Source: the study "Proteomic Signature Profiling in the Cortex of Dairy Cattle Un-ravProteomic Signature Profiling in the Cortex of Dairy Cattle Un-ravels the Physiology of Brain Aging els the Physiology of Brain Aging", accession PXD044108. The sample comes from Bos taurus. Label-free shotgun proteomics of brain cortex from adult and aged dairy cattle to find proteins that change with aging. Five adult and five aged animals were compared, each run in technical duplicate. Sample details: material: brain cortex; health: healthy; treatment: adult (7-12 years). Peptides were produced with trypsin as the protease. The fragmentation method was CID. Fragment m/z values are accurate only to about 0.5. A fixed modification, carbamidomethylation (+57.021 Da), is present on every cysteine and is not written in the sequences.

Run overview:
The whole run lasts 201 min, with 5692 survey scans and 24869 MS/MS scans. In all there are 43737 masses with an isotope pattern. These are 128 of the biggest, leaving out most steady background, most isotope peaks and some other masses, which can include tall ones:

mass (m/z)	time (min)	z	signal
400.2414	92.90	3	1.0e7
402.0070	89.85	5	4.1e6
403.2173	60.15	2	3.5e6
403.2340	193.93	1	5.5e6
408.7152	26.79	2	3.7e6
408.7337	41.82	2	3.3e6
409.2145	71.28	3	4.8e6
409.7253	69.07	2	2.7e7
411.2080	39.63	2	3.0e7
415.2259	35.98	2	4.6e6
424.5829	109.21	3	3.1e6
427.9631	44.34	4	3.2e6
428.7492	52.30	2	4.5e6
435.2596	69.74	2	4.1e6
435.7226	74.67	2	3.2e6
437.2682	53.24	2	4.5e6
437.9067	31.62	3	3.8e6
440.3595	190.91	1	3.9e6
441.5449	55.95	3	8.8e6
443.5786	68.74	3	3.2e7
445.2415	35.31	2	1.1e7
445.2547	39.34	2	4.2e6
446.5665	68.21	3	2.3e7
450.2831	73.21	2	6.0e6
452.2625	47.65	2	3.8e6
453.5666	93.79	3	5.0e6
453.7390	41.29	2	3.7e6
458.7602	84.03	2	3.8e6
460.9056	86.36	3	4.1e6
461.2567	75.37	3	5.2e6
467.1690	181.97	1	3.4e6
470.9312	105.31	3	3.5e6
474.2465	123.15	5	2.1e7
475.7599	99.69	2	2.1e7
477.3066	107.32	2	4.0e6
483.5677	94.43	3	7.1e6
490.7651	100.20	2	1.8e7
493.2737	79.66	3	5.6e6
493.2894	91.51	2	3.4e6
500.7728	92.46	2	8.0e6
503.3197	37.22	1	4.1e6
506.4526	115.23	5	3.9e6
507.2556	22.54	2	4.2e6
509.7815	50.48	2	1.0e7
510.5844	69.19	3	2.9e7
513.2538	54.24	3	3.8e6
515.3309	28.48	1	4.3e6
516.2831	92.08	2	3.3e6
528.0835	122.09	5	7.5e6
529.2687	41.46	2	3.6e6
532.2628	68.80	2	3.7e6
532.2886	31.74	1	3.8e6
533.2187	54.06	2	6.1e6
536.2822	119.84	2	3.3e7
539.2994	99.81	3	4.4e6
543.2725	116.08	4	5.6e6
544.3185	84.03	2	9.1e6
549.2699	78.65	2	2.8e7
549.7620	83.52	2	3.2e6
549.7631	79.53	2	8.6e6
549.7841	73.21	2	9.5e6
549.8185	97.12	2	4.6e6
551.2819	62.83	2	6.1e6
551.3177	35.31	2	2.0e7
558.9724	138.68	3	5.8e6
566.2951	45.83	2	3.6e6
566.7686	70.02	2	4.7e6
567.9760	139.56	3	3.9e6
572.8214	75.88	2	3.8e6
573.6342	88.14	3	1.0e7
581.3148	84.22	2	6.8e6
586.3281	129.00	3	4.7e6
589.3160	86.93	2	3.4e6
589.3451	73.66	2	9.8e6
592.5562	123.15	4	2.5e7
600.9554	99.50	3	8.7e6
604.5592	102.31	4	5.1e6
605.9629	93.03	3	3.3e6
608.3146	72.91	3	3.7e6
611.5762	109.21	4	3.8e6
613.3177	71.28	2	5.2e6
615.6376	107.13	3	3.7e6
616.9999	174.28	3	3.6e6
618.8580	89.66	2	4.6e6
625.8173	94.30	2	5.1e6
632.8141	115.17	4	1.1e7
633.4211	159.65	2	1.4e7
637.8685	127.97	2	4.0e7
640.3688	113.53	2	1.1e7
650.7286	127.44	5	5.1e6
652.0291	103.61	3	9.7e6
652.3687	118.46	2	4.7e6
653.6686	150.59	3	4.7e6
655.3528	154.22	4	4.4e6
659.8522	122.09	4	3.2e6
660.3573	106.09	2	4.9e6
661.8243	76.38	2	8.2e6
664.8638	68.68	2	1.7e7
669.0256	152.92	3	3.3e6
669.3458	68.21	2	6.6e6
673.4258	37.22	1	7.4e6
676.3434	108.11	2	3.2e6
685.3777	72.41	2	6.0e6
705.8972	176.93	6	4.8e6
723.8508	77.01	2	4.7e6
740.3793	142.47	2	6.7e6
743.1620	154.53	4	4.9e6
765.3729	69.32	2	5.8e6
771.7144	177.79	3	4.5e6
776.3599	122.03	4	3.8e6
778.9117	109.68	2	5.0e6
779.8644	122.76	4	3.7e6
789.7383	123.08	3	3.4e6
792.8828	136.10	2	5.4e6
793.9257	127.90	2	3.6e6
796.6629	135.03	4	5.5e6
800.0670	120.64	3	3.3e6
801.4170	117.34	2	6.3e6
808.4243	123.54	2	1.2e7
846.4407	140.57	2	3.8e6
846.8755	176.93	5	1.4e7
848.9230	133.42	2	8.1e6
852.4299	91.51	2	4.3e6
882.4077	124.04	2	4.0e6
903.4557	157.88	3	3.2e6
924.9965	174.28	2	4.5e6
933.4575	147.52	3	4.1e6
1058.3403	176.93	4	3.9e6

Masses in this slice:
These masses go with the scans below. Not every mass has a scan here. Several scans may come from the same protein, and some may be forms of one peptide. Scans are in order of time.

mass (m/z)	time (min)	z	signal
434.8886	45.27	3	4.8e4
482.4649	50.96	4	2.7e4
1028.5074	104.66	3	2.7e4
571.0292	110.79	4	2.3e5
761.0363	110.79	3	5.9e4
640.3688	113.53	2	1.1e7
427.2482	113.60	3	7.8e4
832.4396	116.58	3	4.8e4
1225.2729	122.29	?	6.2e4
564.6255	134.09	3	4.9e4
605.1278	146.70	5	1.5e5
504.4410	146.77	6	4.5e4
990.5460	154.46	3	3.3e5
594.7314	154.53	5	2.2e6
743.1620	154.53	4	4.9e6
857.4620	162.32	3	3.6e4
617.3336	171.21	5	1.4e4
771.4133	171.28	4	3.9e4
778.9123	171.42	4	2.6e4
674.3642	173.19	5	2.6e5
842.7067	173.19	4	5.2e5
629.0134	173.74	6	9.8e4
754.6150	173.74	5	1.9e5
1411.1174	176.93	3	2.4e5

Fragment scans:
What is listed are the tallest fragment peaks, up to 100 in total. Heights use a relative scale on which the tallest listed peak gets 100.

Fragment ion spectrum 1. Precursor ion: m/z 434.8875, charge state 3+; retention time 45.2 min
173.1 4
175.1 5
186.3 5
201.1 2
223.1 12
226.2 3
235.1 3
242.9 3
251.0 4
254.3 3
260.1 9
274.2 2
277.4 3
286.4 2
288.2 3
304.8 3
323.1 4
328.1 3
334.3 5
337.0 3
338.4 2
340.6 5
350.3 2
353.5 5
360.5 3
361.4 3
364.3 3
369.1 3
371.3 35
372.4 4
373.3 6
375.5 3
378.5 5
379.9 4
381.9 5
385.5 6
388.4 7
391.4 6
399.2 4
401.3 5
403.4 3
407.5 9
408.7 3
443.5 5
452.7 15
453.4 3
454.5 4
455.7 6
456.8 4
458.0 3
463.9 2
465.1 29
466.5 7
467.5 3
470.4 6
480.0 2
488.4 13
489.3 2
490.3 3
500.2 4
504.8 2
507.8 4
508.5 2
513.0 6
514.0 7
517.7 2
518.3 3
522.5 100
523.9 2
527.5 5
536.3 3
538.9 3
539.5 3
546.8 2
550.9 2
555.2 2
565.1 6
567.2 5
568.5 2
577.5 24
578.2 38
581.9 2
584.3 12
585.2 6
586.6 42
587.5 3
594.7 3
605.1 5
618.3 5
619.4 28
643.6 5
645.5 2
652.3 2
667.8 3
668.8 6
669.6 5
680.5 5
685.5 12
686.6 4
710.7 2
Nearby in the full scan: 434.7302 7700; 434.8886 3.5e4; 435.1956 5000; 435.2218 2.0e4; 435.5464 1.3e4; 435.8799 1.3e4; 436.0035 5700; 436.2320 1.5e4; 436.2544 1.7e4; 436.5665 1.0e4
Potential peptides:
1. MQDDKTGGVPVR [almost certain, 99%]
From: Regulator of G protein signaling 6 (RGS6, A0A3Q1LTJ9)
Explained peaks: 175.1 -> y1; 274.2 -> y2; 371.3 -> y3; 470.4 -> y4; 527.5 -> y5; 584.3 -> y6; 685.5 -> y7; 407.5 -> y8²⁺; 465.1 -> y9²⁺; 522.5 -> y10²⁺; 586.6 -> y11²⁺; 260.1 -> b2; 490.3 -> b4; 618.3 -> b5; 577.5 -> y11-H2O²⁺; 372.4 -> y3 13C; 585.2 -> y6 13C; 686.6 -> y7 13C

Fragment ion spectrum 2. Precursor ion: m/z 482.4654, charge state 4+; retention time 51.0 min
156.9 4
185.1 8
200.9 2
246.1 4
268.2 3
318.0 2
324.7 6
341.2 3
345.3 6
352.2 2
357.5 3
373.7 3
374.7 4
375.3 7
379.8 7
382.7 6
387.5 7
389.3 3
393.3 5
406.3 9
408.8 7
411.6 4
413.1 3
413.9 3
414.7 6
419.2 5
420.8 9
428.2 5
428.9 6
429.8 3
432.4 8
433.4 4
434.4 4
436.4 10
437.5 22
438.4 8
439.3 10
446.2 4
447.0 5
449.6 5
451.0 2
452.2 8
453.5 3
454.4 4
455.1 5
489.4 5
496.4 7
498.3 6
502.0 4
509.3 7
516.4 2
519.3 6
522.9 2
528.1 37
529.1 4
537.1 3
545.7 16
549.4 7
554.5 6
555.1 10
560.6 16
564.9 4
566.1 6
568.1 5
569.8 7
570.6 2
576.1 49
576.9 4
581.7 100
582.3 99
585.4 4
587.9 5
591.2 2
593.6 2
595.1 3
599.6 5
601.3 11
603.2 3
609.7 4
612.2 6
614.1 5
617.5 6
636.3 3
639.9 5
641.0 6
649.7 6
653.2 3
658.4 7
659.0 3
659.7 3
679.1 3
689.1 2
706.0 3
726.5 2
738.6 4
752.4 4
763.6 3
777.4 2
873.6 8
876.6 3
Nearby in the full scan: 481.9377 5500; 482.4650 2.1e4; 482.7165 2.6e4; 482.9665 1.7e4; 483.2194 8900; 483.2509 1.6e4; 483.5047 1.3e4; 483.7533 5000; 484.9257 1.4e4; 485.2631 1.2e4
Potential peptides:
1. SPPGLCNM[Oxidation]YQDGHHAAR [almost certain, 99%]
From: Myelin basic protein (MBP, A0ABI0P6E6)
Explained peaks: 454.4 -> y4; 528.1 -> y9²⁺; 601.3 -> y10²⁺; 439.3 -> y11³⁺; 581.7 -> y15³⁺; 185.1 -> b2; 452.2 -> b5; 437.5 -> b8²⁺ or y8-H2O²⁺

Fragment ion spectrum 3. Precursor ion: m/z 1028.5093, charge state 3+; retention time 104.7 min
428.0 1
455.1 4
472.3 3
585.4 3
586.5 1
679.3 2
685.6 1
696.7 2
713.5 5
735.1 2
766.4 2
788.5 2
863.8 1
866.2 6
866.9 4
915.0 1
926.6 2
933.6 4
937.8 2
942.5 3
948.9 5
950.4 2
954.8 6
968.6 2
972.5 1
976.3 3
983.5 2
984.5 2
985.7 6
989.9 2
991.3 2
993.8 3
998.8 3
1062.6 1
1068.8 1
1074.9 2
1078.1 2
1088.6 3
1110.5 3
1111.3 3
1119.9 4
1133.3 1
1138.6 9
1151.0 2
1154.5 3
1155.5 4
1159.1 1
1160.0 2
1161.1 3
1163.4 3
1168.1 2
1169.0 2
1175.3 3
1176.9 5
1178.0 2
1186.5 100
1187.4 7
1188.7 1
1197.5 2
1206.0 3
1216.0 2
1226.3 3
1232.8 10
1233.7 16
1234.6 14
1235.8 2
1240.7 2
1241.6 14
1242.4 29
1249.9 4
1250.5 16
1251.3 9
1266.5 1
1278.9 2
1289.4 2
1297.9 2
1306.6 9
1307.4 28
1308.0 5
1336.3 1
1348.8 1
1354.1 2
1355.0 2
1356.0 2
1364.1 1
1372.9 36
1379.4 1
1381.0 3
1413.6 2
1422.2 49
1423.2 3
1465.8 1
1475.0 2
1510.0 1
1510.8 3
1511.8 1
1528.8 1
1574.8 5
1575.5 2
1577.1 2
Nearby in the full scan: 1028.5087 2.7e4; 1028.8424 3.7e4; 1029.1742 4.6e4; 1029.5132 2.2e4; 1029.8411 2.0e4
Potential peptides:
1. IQVMIQPSEDIVRPEN[Deamidated]GPEQSQASGSASK [highly likely, 85%]
2. anything else [less likely, 15%]
From: Transporter (SLC6A1, A0AAF6DMF8)
Explained peaks: 1233.7 -> y13; 1574.8 -> y16; 1186.5 -> y23²⁺; 1250.5 -> y24²⁺; 1306.6 -> y25²⁺; 472.3 -> b4; 585.4 -> b5; 713.5 -> b6; 954.8 -> b17²⁺; 1175.3 -> b21²⁺; 933.6 -> y10-NH3; 586.5 -> b5 13C; 1234.6 -> y13 13C

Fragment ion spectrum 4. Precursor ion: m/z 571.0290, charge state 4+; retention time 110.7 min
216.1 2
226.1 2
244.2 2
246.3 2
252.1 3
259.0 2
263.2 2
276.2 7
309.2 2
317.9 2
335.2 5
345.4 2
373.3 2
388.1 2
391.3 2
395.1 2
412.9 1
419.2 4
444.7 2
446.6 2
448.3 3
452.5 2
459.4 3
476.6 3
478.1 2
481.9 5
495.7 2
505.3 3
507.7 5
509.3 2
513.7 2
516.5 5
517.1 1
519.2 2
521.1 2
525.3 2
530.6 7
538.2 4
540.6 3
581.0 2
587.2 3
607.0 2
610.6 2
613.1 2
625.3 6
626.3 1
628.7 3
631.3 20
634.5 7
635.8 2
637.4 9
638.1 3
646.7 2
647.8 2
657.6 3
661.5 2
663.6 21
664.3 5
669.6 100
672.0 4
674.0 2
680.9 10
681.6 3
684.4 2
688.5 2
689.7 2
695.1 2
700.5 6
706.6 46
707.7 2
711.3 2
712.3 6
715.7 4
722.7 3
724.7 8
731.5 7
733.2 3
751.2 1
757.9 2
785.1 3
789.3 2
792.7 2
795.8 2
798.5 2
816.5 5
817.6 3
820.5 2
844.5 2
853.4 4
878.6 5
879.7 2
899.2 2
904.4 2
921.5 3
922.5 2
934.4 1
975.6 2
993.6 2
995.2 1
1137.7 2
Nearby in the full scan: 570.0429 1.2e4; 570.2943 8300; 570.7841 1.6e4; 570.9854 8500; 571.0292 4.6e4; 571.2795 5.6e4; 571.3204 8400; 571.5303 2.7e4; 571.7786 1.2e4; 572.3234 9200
Potential peptides:
1. FQDWDKTSLENTFIHNTGK [almost certain, 99%]
From: Receptor-type tyrosine-protein phosphatase zeta (PTPRZ1, F1MGK5)
Explained peaks: 419.2 -> y4; 816.5 -> y7; 516.5 -> y9²⁺; 581.0 -> y10²⁺; 637.4 -> y11²⁺; 680.9 -> y12²⁺; 731.5 -> y13²⁺; 631.3 -> y16³⁺; 276.2 -> b2; 391.3 -> b3; 820.5 -> b6; 921.5 -> b7; 663.6 -> y17-H2O³⁺; 669.6 -> y6 or y17³⁺; 817.6 -> y7 13C

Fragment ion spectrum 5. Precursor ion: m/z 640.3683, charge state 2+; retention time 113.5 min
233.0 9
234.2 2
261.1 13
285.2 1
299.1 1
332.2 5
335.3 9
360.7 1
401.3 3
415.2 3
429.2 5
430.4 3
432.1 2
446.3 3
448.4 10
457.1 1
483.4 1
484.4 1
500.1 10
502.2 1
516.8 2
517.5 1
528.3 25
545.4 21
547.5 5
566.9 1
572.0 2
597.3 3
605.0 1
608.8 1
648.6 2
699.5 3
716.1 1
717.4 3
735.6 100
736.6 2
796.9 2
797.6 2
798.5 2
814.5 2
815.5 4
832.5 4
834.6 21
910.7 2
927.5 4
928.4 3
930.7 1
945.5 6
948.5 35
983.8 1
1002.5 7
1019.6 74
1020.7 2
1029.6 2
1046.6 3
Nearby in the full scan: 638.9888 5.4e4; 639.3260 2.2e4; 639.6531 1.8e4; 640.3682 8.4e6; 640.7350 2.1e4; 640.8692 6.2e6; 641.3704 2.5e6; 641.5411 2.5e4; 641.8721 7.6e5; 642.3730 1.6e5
Potential peptides:
1. FLANVSTVLTSK [almost certain, 99%]
From: Hemoglobin subunit alpha (HBA, P01966) (or a close relative)
Explained peaks: 335.3 -> y3; 448.4 -> y4; 547.5 -> y5; 735.6 -> y7; 834.6 -> y8; 948.5 -> y9; 1019.6 -> y10; 261.1 -> b2; 332.2 -> b3; 446.3 -> b4; 545.4 -> b5; 832.5 -> b8; 945.5 -> b9; 1046.6 -> b10; 717.4 -> y7-H2O; 1002.5 -> y10-NH3; 429.2 -> b4-NH3; 528.3 -> b5-NH3; 814.5 -> b8-H2O; 815.5 -> b8-NH3; 927.5 -> b9-H2O; 1029.6 -> b10-NH3; 736.6 -> y7 13C; 928.4 -> b9-H2O 13C; 1020.7 -> y10 13C

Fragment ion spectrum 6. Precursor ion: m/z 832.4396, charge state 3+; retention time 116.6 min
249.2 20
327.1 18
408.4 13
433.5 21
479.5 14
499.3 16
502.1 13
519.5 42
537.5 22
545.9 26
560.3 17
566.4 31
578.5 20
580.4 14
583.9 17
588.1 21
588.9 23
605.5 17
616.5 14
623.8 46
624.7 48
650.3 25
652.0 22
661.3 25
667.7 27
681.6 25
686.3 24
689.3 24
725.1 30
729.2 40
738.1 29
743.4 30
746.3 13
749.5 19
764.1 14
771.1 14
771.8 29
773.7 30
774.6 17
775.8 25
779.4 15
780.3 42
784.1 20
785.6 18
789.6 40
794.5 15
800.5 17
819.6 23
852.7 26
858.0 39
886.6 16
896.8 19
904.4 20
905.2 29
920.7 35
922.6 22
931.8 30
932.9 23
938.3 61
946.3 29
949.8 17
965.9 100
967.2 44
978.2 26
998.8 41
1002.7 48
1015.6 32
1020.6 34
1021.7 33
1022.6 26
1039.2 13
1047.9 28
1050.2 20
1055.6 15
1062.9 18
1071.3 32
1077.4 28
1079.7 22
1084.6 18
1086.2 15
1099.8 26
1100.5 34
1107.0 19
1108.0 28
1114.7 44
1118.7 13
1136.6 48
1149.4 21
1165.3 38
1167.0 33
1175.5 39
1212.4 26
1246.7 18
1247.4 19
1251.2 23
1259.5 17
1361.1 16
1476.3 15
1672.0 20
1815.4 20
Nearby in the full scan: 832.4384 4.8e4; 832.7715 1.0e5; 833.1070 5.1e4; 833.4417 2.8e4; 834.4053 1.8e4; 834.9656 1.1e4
Potential peptides:
1. KAVEHLDDLPGALSELSDLHAHK [almost certain, 99%]
From: Hemoglobin subunit alpha (HBA, P01966) (or a close relative)
Explained peaks: 605.5 -> y5; 920.7 -> y8; 1136.6 -> y10; 689.3 -> y13²⁺; 738.1 -> y14²⁺; 794.5 -> y15²⁺; 965.9 -> y18²⁺; 1118.7 -> b10; 1246.7 -> b12; 623.8 -> b12²⁺; 946.3 -> b18²⁺; 1002.7 -> b19²⁺; 1071.3 -> b20²⁺; 1107.0 -> b21²⁺; 616.5 -> y11-H2O²⁺; 1175.5 -> b22²⁺ or b11

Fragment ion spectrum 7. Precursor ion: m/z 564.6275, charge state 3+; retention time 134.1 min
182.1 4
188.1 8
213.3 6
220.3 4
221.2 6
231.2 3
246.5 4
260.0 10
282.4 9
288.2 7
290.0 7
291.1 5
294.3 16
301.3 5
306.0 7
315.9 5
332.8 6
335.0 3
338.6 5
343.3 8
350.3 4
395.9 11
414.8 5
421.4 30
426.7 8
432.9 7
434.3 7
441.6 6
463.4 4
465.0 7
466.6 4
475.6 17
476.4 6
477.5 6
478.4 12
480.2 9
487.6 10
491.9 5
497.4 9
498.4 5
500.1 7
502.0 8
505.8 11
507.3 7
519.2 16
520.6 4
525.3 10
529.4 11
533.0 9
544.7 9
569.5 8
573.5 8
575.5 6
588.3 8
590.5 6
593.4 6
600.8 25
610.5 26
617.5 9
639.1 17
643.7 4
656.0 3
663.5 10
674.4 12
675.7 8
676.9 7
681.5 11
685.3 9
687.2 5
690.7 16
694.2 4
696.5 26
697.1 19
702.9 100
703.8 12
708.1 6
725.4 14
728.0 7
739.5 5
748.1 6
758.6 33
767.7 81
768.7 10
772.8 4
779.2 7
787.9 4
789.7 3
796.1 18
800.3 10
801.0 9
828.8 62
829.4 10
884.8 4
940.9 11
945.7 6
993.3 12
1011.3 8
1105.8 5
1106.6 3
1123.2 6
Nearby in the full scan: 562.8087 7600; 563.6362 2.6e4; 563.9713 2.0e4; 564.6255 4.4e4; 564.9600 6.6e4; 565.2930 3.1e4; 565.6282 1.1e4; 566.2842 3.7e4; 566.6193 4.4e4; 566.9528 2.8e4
Potential peptides:
1. TGEGFLCVFAINHVK [almost certain, 99%]
From: a variant or close relative of KRAS proto-oncogene, GTPase (KRAS, E1BMX0)
Explained peaks: 246.5 -> y2; 497.4 -> y4; 610.5 -> y5; 681.5 -> y6; 828.8 -> y7; 544.7 -> y9²⁺; 674.4 -> y11²⁺; 702.9 -> y12²⁺; 767.7 -> y13²⁺; 796.1 -> y14²⁺; 288.2 -> b3; 663.5 -> y6-H2O; 758.6 -> y13-H2O²⁺; 533.0 -> b10-H2O²⁺

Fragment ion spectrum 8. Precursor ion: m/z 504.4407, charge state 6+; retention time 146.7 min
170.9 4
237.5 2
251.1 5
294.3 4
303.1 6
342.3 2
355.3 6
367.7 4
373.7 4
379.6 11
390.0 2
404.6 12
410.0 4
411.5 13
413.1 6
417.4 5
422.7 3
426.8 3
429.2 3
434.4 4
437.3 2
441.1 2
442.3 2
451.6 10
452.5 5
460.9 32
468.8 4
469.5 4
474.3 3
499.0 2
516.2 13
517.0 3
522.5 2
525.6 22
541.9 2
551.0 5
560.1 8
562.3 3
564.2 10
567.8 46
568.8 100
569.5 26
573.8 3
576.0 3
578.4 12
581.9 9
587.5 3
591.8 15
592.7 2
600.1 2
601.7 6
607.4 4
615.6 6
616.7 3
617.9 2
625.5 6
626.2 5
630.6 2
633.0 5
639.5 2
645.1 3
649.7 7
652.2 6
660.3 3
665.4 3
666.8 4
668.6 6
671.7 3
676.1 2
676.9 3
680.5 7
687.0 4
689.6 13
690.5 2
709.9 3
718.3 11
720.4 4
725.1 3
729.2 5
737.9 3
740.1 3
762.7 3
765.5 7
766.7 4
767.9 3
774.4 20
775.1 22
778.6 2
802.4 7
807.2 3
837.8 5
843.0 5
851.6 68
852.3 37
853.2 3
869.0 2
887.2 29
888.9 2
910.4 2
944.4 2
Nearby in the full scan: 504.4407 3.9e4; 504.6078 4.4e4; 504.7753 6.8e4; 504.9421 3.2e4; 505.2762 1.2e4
Potential peptides:
1. VAAALTKAVEHLDDLPGALSELSDLHAHK [almost certain, 99%]
From: Hemoglobin subunit alpha (HBA, P01966) (or a close relative)
Explained peaks: 355.3 -> y3; 720.4 -> y6; 460.9 -> y8²⁺; 525.6 -> y9²⁺; 689.6 -> y13²⁺; 852.3 -> y16²⁺; 718.3 -> b14²⁺; 774.4 -> b15²⁺; 851.6 -> b17²⁺; 887.2 -> b18²⁺; 591.8 -> b18³⁺; 404.6 -> y7²⁺ or b9-H2O²⁺

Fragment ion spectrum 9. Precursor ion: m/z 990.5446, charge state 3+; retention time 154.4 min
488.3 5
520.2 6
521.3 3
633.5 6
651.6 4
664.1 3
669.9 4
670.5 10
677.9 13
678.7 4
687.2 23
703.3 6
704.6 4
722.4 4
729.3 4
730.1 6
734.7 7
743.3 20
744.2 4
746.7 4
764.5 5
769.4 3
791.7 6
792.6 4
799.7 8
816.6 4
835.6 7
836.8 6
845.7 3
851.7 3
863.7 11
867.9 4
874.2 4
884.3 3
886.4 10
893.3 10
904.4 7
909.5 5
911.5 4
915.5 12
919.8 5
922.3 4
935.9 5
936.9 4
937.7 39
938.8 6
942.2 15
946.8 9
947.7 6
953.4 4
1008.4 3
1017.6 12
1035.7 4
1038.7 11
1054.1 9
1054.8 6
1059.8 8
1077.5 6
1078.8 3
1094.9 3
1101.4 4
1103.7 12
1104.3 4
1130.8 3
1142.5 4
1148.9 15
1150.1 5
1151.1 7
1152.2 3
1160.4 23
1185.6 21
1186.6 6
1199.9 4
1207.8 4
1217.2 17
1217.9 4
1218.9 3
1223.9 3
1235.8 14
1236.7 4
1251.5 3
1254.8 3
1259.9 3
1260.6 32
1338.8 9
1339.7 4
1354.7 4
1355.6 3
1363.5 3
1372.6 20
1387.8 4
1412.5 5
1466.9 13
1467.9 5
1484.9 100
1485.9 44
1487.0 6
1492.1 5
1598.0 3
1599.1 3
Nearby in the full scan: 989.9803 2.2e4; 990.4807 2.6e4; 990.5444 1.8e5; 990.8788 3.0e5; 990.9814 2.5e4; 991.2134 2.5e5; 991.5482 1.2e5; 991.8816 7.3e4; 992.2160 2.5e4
Potential peptides:
1. LLSHSLLVTLASHLPSDFTPAVHASLDK [almost certain, 99%]
From: Hemoglobin subunit alpha (HBA, P01966) (or a close relative)
Explained peaks: 670.5 -> y6; 769.4 -> y7; 937.7 -> y9; 1038.7 -> y10; 1185.6 -> y11; 1387.8 -> y13; 1484.9 -> y14; 743.3 -> y14²⁺; 1598.0 -> y15; 799.7 -> y15²⁺; 1054.1 -> y20²⁺; 1103.7 -> y21²⁺; 1160.4 -> y22²⁺; 1217.2 -> y23²⁺; 1260.6 -> y24²⁺; 886.4 -> y25³⁺; 1372.6 -> y26²⁺; 915.5 -> y26³⁺; 651.6 -> b6; 764.5 -> b7; 863.7 -> b8; 1148.9 -> b11; 1235.8 -> b12; 687.2 -> b13²⁺; 893.3 -> b17²⁺; 1254.8 -> b24²⁺; 942.2 -> b27³⁺; 1466.9 -> y14-H2O; 633.5 -> b6-H2O; 845.7 -> b8-H2O; 1059.8 -> b10-H2O; 946.8 -> b9-H2O or y18²⁺; 938.8 -> y9 13C; 1150.1 -> b11 13C; 1186.6 -> y11 13C; 1236.7 -> b12 13C; 1467.9 -> y14-H2O 13C; 1485.9 -> y14 13C; 1599.1 -> y15 13C

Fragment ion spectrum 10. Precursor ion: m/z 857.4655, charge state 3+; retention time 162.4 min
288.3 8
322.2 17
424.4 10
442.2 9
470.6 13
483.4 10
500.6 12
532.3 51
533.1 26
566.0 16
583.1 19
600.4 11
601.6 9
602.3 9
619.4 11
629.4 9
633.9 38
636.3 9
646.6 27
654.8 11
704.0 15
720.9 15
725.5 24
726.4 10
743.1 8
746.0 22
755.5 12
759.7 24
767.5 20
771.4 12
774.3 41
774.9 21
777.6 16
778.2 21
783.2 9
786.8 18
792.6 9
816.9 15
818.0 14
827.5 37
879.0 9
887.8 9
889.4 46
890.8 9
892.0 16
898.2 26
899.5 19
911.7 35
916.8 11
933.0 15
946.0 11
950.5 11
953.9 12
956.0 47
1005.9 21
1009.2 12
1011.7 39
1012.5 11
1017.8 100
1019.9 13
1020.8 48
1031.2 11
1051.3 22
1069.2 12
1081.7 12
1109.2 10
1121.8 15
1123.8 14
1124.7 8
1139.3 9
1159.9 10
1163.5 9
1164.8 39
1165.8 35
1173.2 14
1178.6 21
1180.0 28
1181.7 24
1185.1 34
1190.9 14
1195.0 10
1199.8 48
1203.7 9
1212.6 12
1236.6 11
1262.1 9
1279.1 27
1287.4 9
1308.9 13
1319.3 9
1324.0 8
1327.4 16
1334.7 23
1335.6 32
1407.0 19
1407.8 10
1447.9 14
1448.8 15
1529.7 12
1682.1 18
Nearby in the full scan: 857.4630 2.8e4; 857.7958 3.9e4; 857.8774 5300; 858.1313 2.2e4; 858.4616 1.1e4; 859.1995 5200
Potential peptides:
1. LVKEPSPDSGLLGLFQDQNPLFR [almost certain, 99%]
From: Isochorismatase domain-containing protein 2 (ISOC2, Q32KX0)
Explained peaks: 322.2 -> y2; 532.3 -> y4; 774.3 -> y6; 889.4 -> y7; 1017.8 -> y8; 1164.8 -> y9; 1334.7 -> y11; 1447.9 -> y12; 1051.3 -> y19²⁺; 1180.0 -> y21²⁺; 1123.8 -> b11; 1236.6 -> b12; 1407.0 -> b14; 704.0 -> b14²⁺; 777.6 -> b15²⁺; 1019.9 -> b19²⁺; 636.3 -> b6-H2O; 1124.7 -> b11 13C; 1165.8 -> y9 13C; 1407.8 -> b14 13C; 1448.8 -> y12 13C

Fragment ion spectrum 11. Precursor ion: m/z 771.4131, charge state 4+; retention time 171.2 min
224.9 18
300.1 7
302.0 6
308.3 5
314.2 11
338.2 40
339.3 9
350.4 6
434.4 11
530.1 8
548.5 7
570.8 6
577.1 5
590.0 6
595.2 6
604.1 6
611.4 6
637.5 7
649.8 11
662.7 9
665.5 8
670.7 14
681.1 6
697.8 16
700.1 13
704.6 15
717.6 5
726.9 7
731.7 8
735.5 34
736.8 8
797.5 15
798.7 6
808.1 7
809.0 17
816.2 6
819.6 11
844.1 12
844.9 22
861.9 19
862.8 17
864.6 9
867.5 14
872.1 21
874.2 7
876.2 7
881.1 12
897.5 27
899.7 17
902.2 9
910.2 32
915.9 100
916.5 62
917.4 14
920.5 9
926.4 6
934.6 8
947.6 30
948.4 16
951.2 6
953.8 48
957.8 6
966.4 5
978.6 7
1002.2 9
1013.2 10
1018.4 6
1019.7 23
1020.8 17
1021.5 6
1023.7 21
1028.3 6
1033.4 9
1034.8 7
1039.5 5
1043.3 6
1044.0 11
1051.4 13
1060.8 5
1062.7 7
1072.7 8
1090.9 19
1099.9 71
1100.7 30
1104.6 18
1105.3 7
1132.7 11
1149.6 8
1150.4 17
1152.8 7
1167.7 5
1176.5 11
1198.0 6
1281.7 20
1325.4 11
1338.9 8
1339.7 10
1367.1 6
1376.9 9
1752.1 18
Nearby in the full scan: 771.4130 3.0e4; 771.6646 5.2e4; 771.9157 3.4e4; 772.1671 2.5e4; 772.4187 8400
Potential peptides:
1. SHLPSDFTPAVHASLDKFLANVSTVLTSK [almost certain, 99%]
From: Hemoglobin subunit alpha (HBA, P01966) (or a close relative)
Explained peaks: 735.5 -> y7; 1019.7 -> y10; 1132.7 -> y11; 704.6 -> y13²⁺; 861.9 -> y16²⁺; 897.5 -> y17²⁺; 966.4 -> y18²⁺; 1051.4 -> y20²⁺; 1099.9 -> y21²⁺; 1150.4 -> y22²⁺; 1281.7 -> y24²⁺; 915.9 -> y26³⁺; 953.8 -> y27³⁺; 338.2 -> b3; 637.5 -> b6; 1152.8 -> b11; 577.1 -> b11²⁺; 681.1 -> b13²⁺; 1090.9 -> y21-H2O²⁺; 867.5 -> b8-H2O; 1023.7 -> b19-H2O²⁺; 224.9 -> y4²⁺ or b2; 1020.8 -> y10 13C

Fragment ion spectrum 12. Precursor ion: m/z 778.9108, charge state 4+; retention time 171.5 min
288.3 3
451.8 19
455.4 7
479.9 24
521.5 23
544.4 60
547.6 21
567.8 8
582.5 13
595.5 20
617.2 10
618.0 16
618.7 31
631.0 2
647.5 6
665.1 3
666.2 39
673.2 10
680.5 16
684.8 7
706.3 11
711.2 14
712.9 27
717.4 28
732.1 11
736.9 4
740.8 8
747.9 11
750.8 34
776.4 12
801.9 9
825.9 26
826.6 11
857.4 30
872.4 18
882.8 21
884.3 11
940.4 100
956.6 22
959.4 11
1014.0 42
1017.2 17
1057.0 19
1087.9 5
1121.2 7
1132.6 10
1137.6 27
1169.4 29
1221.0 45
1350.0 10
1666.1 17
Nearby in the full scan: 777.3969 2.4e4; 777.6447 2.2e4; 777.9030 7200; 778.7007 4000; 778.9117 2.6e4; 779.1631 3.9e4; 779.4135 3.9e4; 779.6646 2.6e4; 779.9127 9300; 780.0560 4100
Potential peptides:
1. VFRPSTLASQFDLPADFFNLTAEEIKR [highly likely, 90%]
From: UBX domain-containing protein 6 (UBXN6, Q2KIJ6)
Explained peaks: 1221.0 -> y10; 684.8 -> y11²⁺; 825.9 -> y14²⁺; 882.8 -> y15²⁺; 940.4 -> y16²⁺; 1121.2 -> y19²⁺; 747.9 -> y19³⁺; 956.6 -> y25³⁺; 872.4 -> b8; 544.4 -> b10²⁺; 618.0 -> b11²⁺; 732.1 -> b13²⁺; 959.4 -> y8 or b9

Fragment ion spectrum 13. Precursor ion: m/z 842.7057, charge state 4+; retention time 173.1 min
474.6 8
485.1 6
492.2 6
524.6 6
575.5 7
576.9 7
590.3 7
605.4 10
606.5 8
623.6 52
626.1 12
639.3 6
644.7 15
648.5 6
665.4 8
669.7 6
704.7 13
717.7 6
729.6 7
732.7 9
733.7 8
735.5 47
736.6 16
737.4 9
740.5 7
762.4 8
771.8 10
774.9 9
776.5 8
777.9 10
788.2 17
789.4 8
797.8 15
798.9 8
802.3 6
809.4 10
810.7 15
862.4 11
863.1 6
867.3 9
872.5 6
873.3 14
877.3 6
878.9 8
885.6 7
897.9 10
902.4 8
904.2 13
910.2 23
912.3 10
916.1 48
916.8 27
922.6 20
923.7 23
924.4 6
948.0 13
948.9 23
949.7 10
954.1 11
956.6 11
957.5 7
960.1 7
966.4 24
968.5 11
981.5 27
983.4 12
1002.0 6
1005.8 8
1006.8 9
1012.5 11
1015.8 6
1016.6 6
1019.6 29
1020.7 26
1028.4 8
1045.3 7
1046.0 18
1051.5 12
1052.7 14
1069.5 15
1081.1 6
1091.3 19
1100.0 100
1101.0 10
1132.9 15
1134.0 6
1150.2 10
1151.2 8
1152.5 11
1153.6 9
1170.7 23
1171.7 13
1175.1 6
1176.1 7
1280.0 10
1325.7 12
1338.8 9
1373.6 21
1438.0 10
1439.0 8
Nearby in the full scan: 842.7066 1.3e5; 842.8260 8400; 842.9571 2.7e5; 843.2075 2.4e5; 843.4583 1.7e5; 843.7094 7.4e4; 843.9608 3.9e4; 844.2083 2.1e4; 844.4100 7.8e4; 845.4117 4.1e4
Against scan 11, this peptide measures about 285.17 Da heavier. The peaks in common include scan 11's y13²⁺, y16²⁺, y17²⁺, y18²⁺, y20²⁺, y21²⁺, y22²⁺ and y26³⁺. Shifted by that mass: that scan's b3 to 623.6 (b6 here), b6 to 922.6 (b9 here), b11 to 1438.0 (b14 here).
Potential peptides:
1. TLASHLPSDFTPAVHASLDKFLANVSTVLTSK [almost certain, 99%]
From: Hemoglobin subunit alpha (HBA, P01966) (or a close relative)
Explained peaks: 648.5 -> y6; 735.5 -> y7; 948.9 -> y9; 1019.6 -> y10; 1132.9 -> y11; 1280.0 -> y12; 704.7 -> y13²⁺; 862.4 -> y16²⁺; 897.9 -> y17²⁺; 966.4 -> y18²⁺; 1015.8 -> y19²⁺; 1051.5 -> y20²⁺; 1100.0 -> y21²⁺; 1150.2 -> y22²⁺; 1373.6 -> y26²⁺; 916.1 -> y26³⁺; 623.6 -> b6; 922.6 -> b9; 1170.7 -> b11; 1338.8 -> b13; 1438.0 -> b14; 788.2 -> b15²⁺; 867.3 -> b17²⁺; 923.7 -> b18²⁺; 981.5 -> b19²⁺; 1045.3 -> b20²⁺; 717.7 -> y7-H2O; 605.4 -> b6-H2O; 736.6 -> y7 13C; 949.7 -> y9 13C; 1134.0 -> y11 13C; 1171.7 -> b11 13C; 1439.0 -> b14 13C

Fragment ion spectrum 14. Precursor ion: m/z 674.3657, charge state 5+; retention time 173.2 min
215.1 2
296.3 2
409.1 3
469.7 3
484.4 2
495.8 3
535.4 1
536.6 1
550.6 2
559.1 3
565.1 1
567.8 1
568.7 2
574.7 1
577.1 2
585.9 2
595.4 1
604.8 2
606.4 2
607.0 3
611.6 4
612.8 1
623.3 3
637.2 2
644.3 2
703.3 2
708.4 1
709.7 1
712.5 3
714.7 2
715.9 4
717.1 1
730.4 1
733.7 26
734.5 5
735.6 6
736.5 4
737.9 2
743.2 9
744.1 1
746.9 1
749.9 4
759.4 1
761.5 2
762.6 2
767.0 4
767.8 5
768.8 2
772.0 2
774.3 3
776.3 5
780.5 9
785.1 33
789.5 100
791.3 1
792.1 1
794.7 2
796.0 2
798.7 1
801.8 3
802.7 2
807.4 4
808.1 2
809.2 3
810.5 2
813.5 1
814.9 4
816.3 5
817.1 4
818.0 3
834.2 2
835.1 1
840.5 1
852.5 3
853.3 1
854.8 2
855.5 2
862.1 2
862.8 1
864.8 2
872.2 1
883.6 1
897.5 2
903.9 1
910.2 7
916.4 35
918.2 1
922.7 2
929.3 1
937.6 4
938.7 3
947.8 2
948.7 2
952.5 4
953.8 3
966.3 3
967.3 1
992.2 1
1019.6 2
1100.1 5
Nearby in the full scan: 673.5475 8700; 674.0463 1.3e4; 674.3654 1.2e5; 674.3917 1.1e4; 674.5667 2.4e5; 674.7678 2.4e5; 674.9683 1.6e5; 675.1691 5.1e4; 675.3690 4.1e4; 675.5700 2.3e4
Same neutral mass as scan 13, in a different charge state and at about the same time. Recurring here: that scan's b6, b9, y7, y16²⁺ and y17²⁺.
Potential peptides:
1. TLASHLPSDFTPAVHASLDKFLANVSTVLTSK [almost certain, 99%]
From: Hemoglobin subunit alpha (HBA, P01966) (or a close relative)
Explained peaks: 735.6 -> y7; 862.1 -> y16²⁺; 897.5 -> y17²⁺; 733.7 -> y21³⁺; 623.3 -> b6; 807.4 -> b8; 922.7 -> b9; 789.5 -> b8-H2O

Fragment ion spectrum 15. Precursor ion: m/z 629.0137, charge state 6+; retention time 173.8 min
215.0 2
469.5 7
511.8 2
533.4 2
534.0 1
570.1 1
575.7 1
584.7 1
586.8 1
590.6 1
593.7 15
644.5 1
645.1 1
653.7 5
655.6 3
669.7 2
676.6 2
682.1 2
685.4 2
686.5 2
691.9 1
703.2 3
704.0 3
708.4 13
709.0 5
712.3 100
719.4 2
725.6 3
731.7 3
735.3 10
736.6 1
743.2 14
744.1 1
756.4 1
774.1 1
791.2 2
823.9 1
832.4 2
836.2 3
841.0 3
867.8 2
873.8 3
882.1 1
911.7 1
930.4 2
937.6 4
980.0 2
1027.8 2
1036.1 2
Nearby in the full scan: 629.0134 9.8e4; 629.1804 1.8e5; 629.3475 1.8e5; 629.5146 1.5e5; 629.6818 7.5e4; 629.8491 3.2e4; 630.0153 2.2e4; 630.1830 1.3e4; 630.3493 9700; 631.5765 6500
Potential peptides:
1. VDPVNFKLLSHSLLVTLASHLPSDFTPAVHASLDK [highly likely, 90%]
From: Hemoglobin subunit alpha (HBA, P01966) (or a close relative)
Explained peaks: 937.6 -> y9; 469.5 -> y9²⁺; 593.7 -> y11²⁺; 743.2 -> y14²⁺; 703.2 -> y20³⁺

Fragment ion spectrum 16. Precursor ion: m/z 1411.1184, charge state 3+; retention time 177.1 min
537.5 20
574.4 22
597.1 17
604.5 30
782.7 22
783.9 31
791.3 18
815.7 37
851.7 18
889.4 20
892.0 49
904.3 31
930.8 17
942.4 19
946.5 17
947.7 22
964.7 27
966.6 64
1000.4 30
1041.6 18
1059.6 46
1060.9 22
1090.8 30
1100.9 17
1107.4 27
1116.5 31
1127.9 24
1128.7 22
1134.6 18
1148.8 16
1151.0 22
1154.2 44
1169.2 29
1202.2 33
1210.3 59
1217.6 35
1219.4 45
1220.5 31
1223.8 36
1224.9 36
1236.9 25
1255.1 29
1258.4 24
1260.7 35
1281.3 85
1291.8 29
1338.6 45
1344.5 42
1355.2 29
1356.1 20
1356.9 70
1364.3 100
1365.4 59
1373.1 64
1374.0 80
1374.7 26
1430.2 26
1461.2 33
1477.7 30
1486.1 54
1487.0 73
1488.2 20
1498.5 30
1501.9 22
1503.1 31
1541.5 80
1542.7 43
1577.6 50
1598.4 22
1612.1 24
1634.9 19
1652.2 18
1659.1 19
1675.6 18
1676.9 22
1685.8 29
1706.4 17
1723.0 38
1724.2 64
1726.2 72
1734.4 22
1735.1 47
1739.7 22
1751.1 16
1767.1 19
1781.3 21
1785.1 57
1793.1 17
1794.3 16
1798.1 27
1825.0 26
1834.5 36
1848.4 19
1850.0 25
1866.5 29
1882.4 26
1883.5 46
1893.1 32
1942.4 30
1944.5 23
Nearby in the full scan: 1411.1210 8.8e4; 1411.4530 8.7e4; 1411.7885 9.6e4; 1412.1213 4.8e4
Potential peptides:
1. LLSHSLLVTLASHLPSDFTPAVHASLDKFLAN[Deamidated]VSTVLTSK [about even, 40%]
2. LLSHSLLVTLASHLPSDFTPAVHASLDKFLANVSTVLTSK as its M+1 isotope [less likely, 10%]
3. anything else [about even, 50%]
The extra dalton could be deamidation or an isotope peak.
From: Hemoglobin subunit alpha (HBA, P01966) (or a close relative), if the peptide is right
Explained peaks (best match): 1724.2 -> y16; 1374.0 -> y26²⁺; 1634.9 -> y31²⁺; 964.7 -> b9; 1148.8 -> b11; 1373.1 -> b13; 1486.1 -> b14; 1785.1 -> b17; 1219.4 -> b23²⁺; 1255.1 -> b24²⁺; 1882.4 -> y36-H2O²⁺; 1652.2 -> b16-H2O; 1767.1 -> b17-H2O; 1151.0 -> y22²⁺ or b22²⁺

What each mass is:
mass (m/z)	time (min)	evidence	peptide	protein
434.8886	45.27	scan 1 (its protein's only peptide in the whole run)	MQDDKTGGVPVR	RGS6 (rests on one peptide)
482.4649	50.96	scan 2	SPPGLCNM[Oxidation]YQDGHHAAR	MBP
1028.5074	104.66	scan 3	IQVMIQPSEDIVRPEN[Deamidated]GPEQSQASGSASK	SLC6A1
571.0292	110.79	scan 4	FQDWDKTSLENTFIHNTGK	PTPRZ1
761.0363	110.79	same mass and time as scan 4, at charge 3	FQDWDKTSLENTFIHNTGK	PTPRZ1
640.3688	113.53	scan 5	FLANVSTVLTSK	HBA (or a close relative)
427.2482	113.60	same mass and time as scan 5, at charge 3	FLANVSTVLTSK	HBA (or a close relative)
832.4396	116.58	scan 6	KAVEHLDDLPGALSELSDLHAHK	HBA (or a close relative)
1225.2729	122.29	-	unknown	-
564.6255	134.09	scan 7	TGEGFLCVFAINHVK	a variant or close relative of KRAS
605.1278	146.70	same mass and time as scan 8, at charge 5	VAAALTKAVEHLDDLPGALSELSDLHAHK	HBA (or a close relative)
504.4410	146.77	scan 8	VAAALTKAVEHLDDLPGALSELSDLHAHK	HBA (or a close relative)
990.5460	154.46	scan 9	LLSHSLLVTLASHLPSDFTPAVHASLDK	HBA (or a close relative)
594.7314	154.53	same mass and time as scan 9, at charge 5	LLSHSLLVTLASHLPSDFTPAVHASLDK	HBA (or a close relative)
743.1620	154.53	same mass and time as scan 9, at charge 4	LLSHSLLVTLASHLPSDFTPAVHASLDK	HBA (or a close relative)
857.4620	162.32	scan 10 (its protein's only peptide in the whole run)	LVKEPSPDSGLLGLFQDQNPLFR	ISOC2 (rests on one peptide)
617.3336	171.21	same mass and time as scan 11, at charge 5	SHLPSDFTPAVHASLDKFLANVSTVLTSK	HBA (or a close relative)
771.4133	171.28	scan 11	SHLPSDFTPAVHASLDKFLANVSTVLTSK	HBA (or a close relative)
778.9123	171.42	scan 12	VFRPSTLASQFDLPADFFNLTAEEIKR	UBXN6
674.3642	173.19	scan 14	TLASHLPSDFTPAVHASLDKFLANVSTVLTSK	HBA (or a close relative)
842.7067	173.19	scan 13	TLASHLPSDFTPAVHASLDKFLANVSTVLTSK	HBA (or a close relative)
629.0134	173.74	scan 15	VDPVNFKLLSHSLLVTLASHLPSDFTPAVHASLDK	HBA (or a close relative)
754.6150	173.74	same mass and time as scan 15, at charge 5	VDPVNFKLLSHSLLVTLASHLPSDFTPAVHASLDK	HBA (or a close relative)
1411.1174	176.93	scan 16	LLSHSLLVTLASHLPSDFTPAVHASLDKFLAN[Deamidated]VSTVLTSK (only a guess)	HBA (or a close relative), if the peptide is right

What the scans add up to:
- Scans 5, 6, 8, 9, 11, 13, 14 and 15: 7 peptides of Hemoglobin subunit alpha (HBA, P01966). These scans cover residues 63-91 and 94-140 of its 142 residues. Scan 16 may belong here too.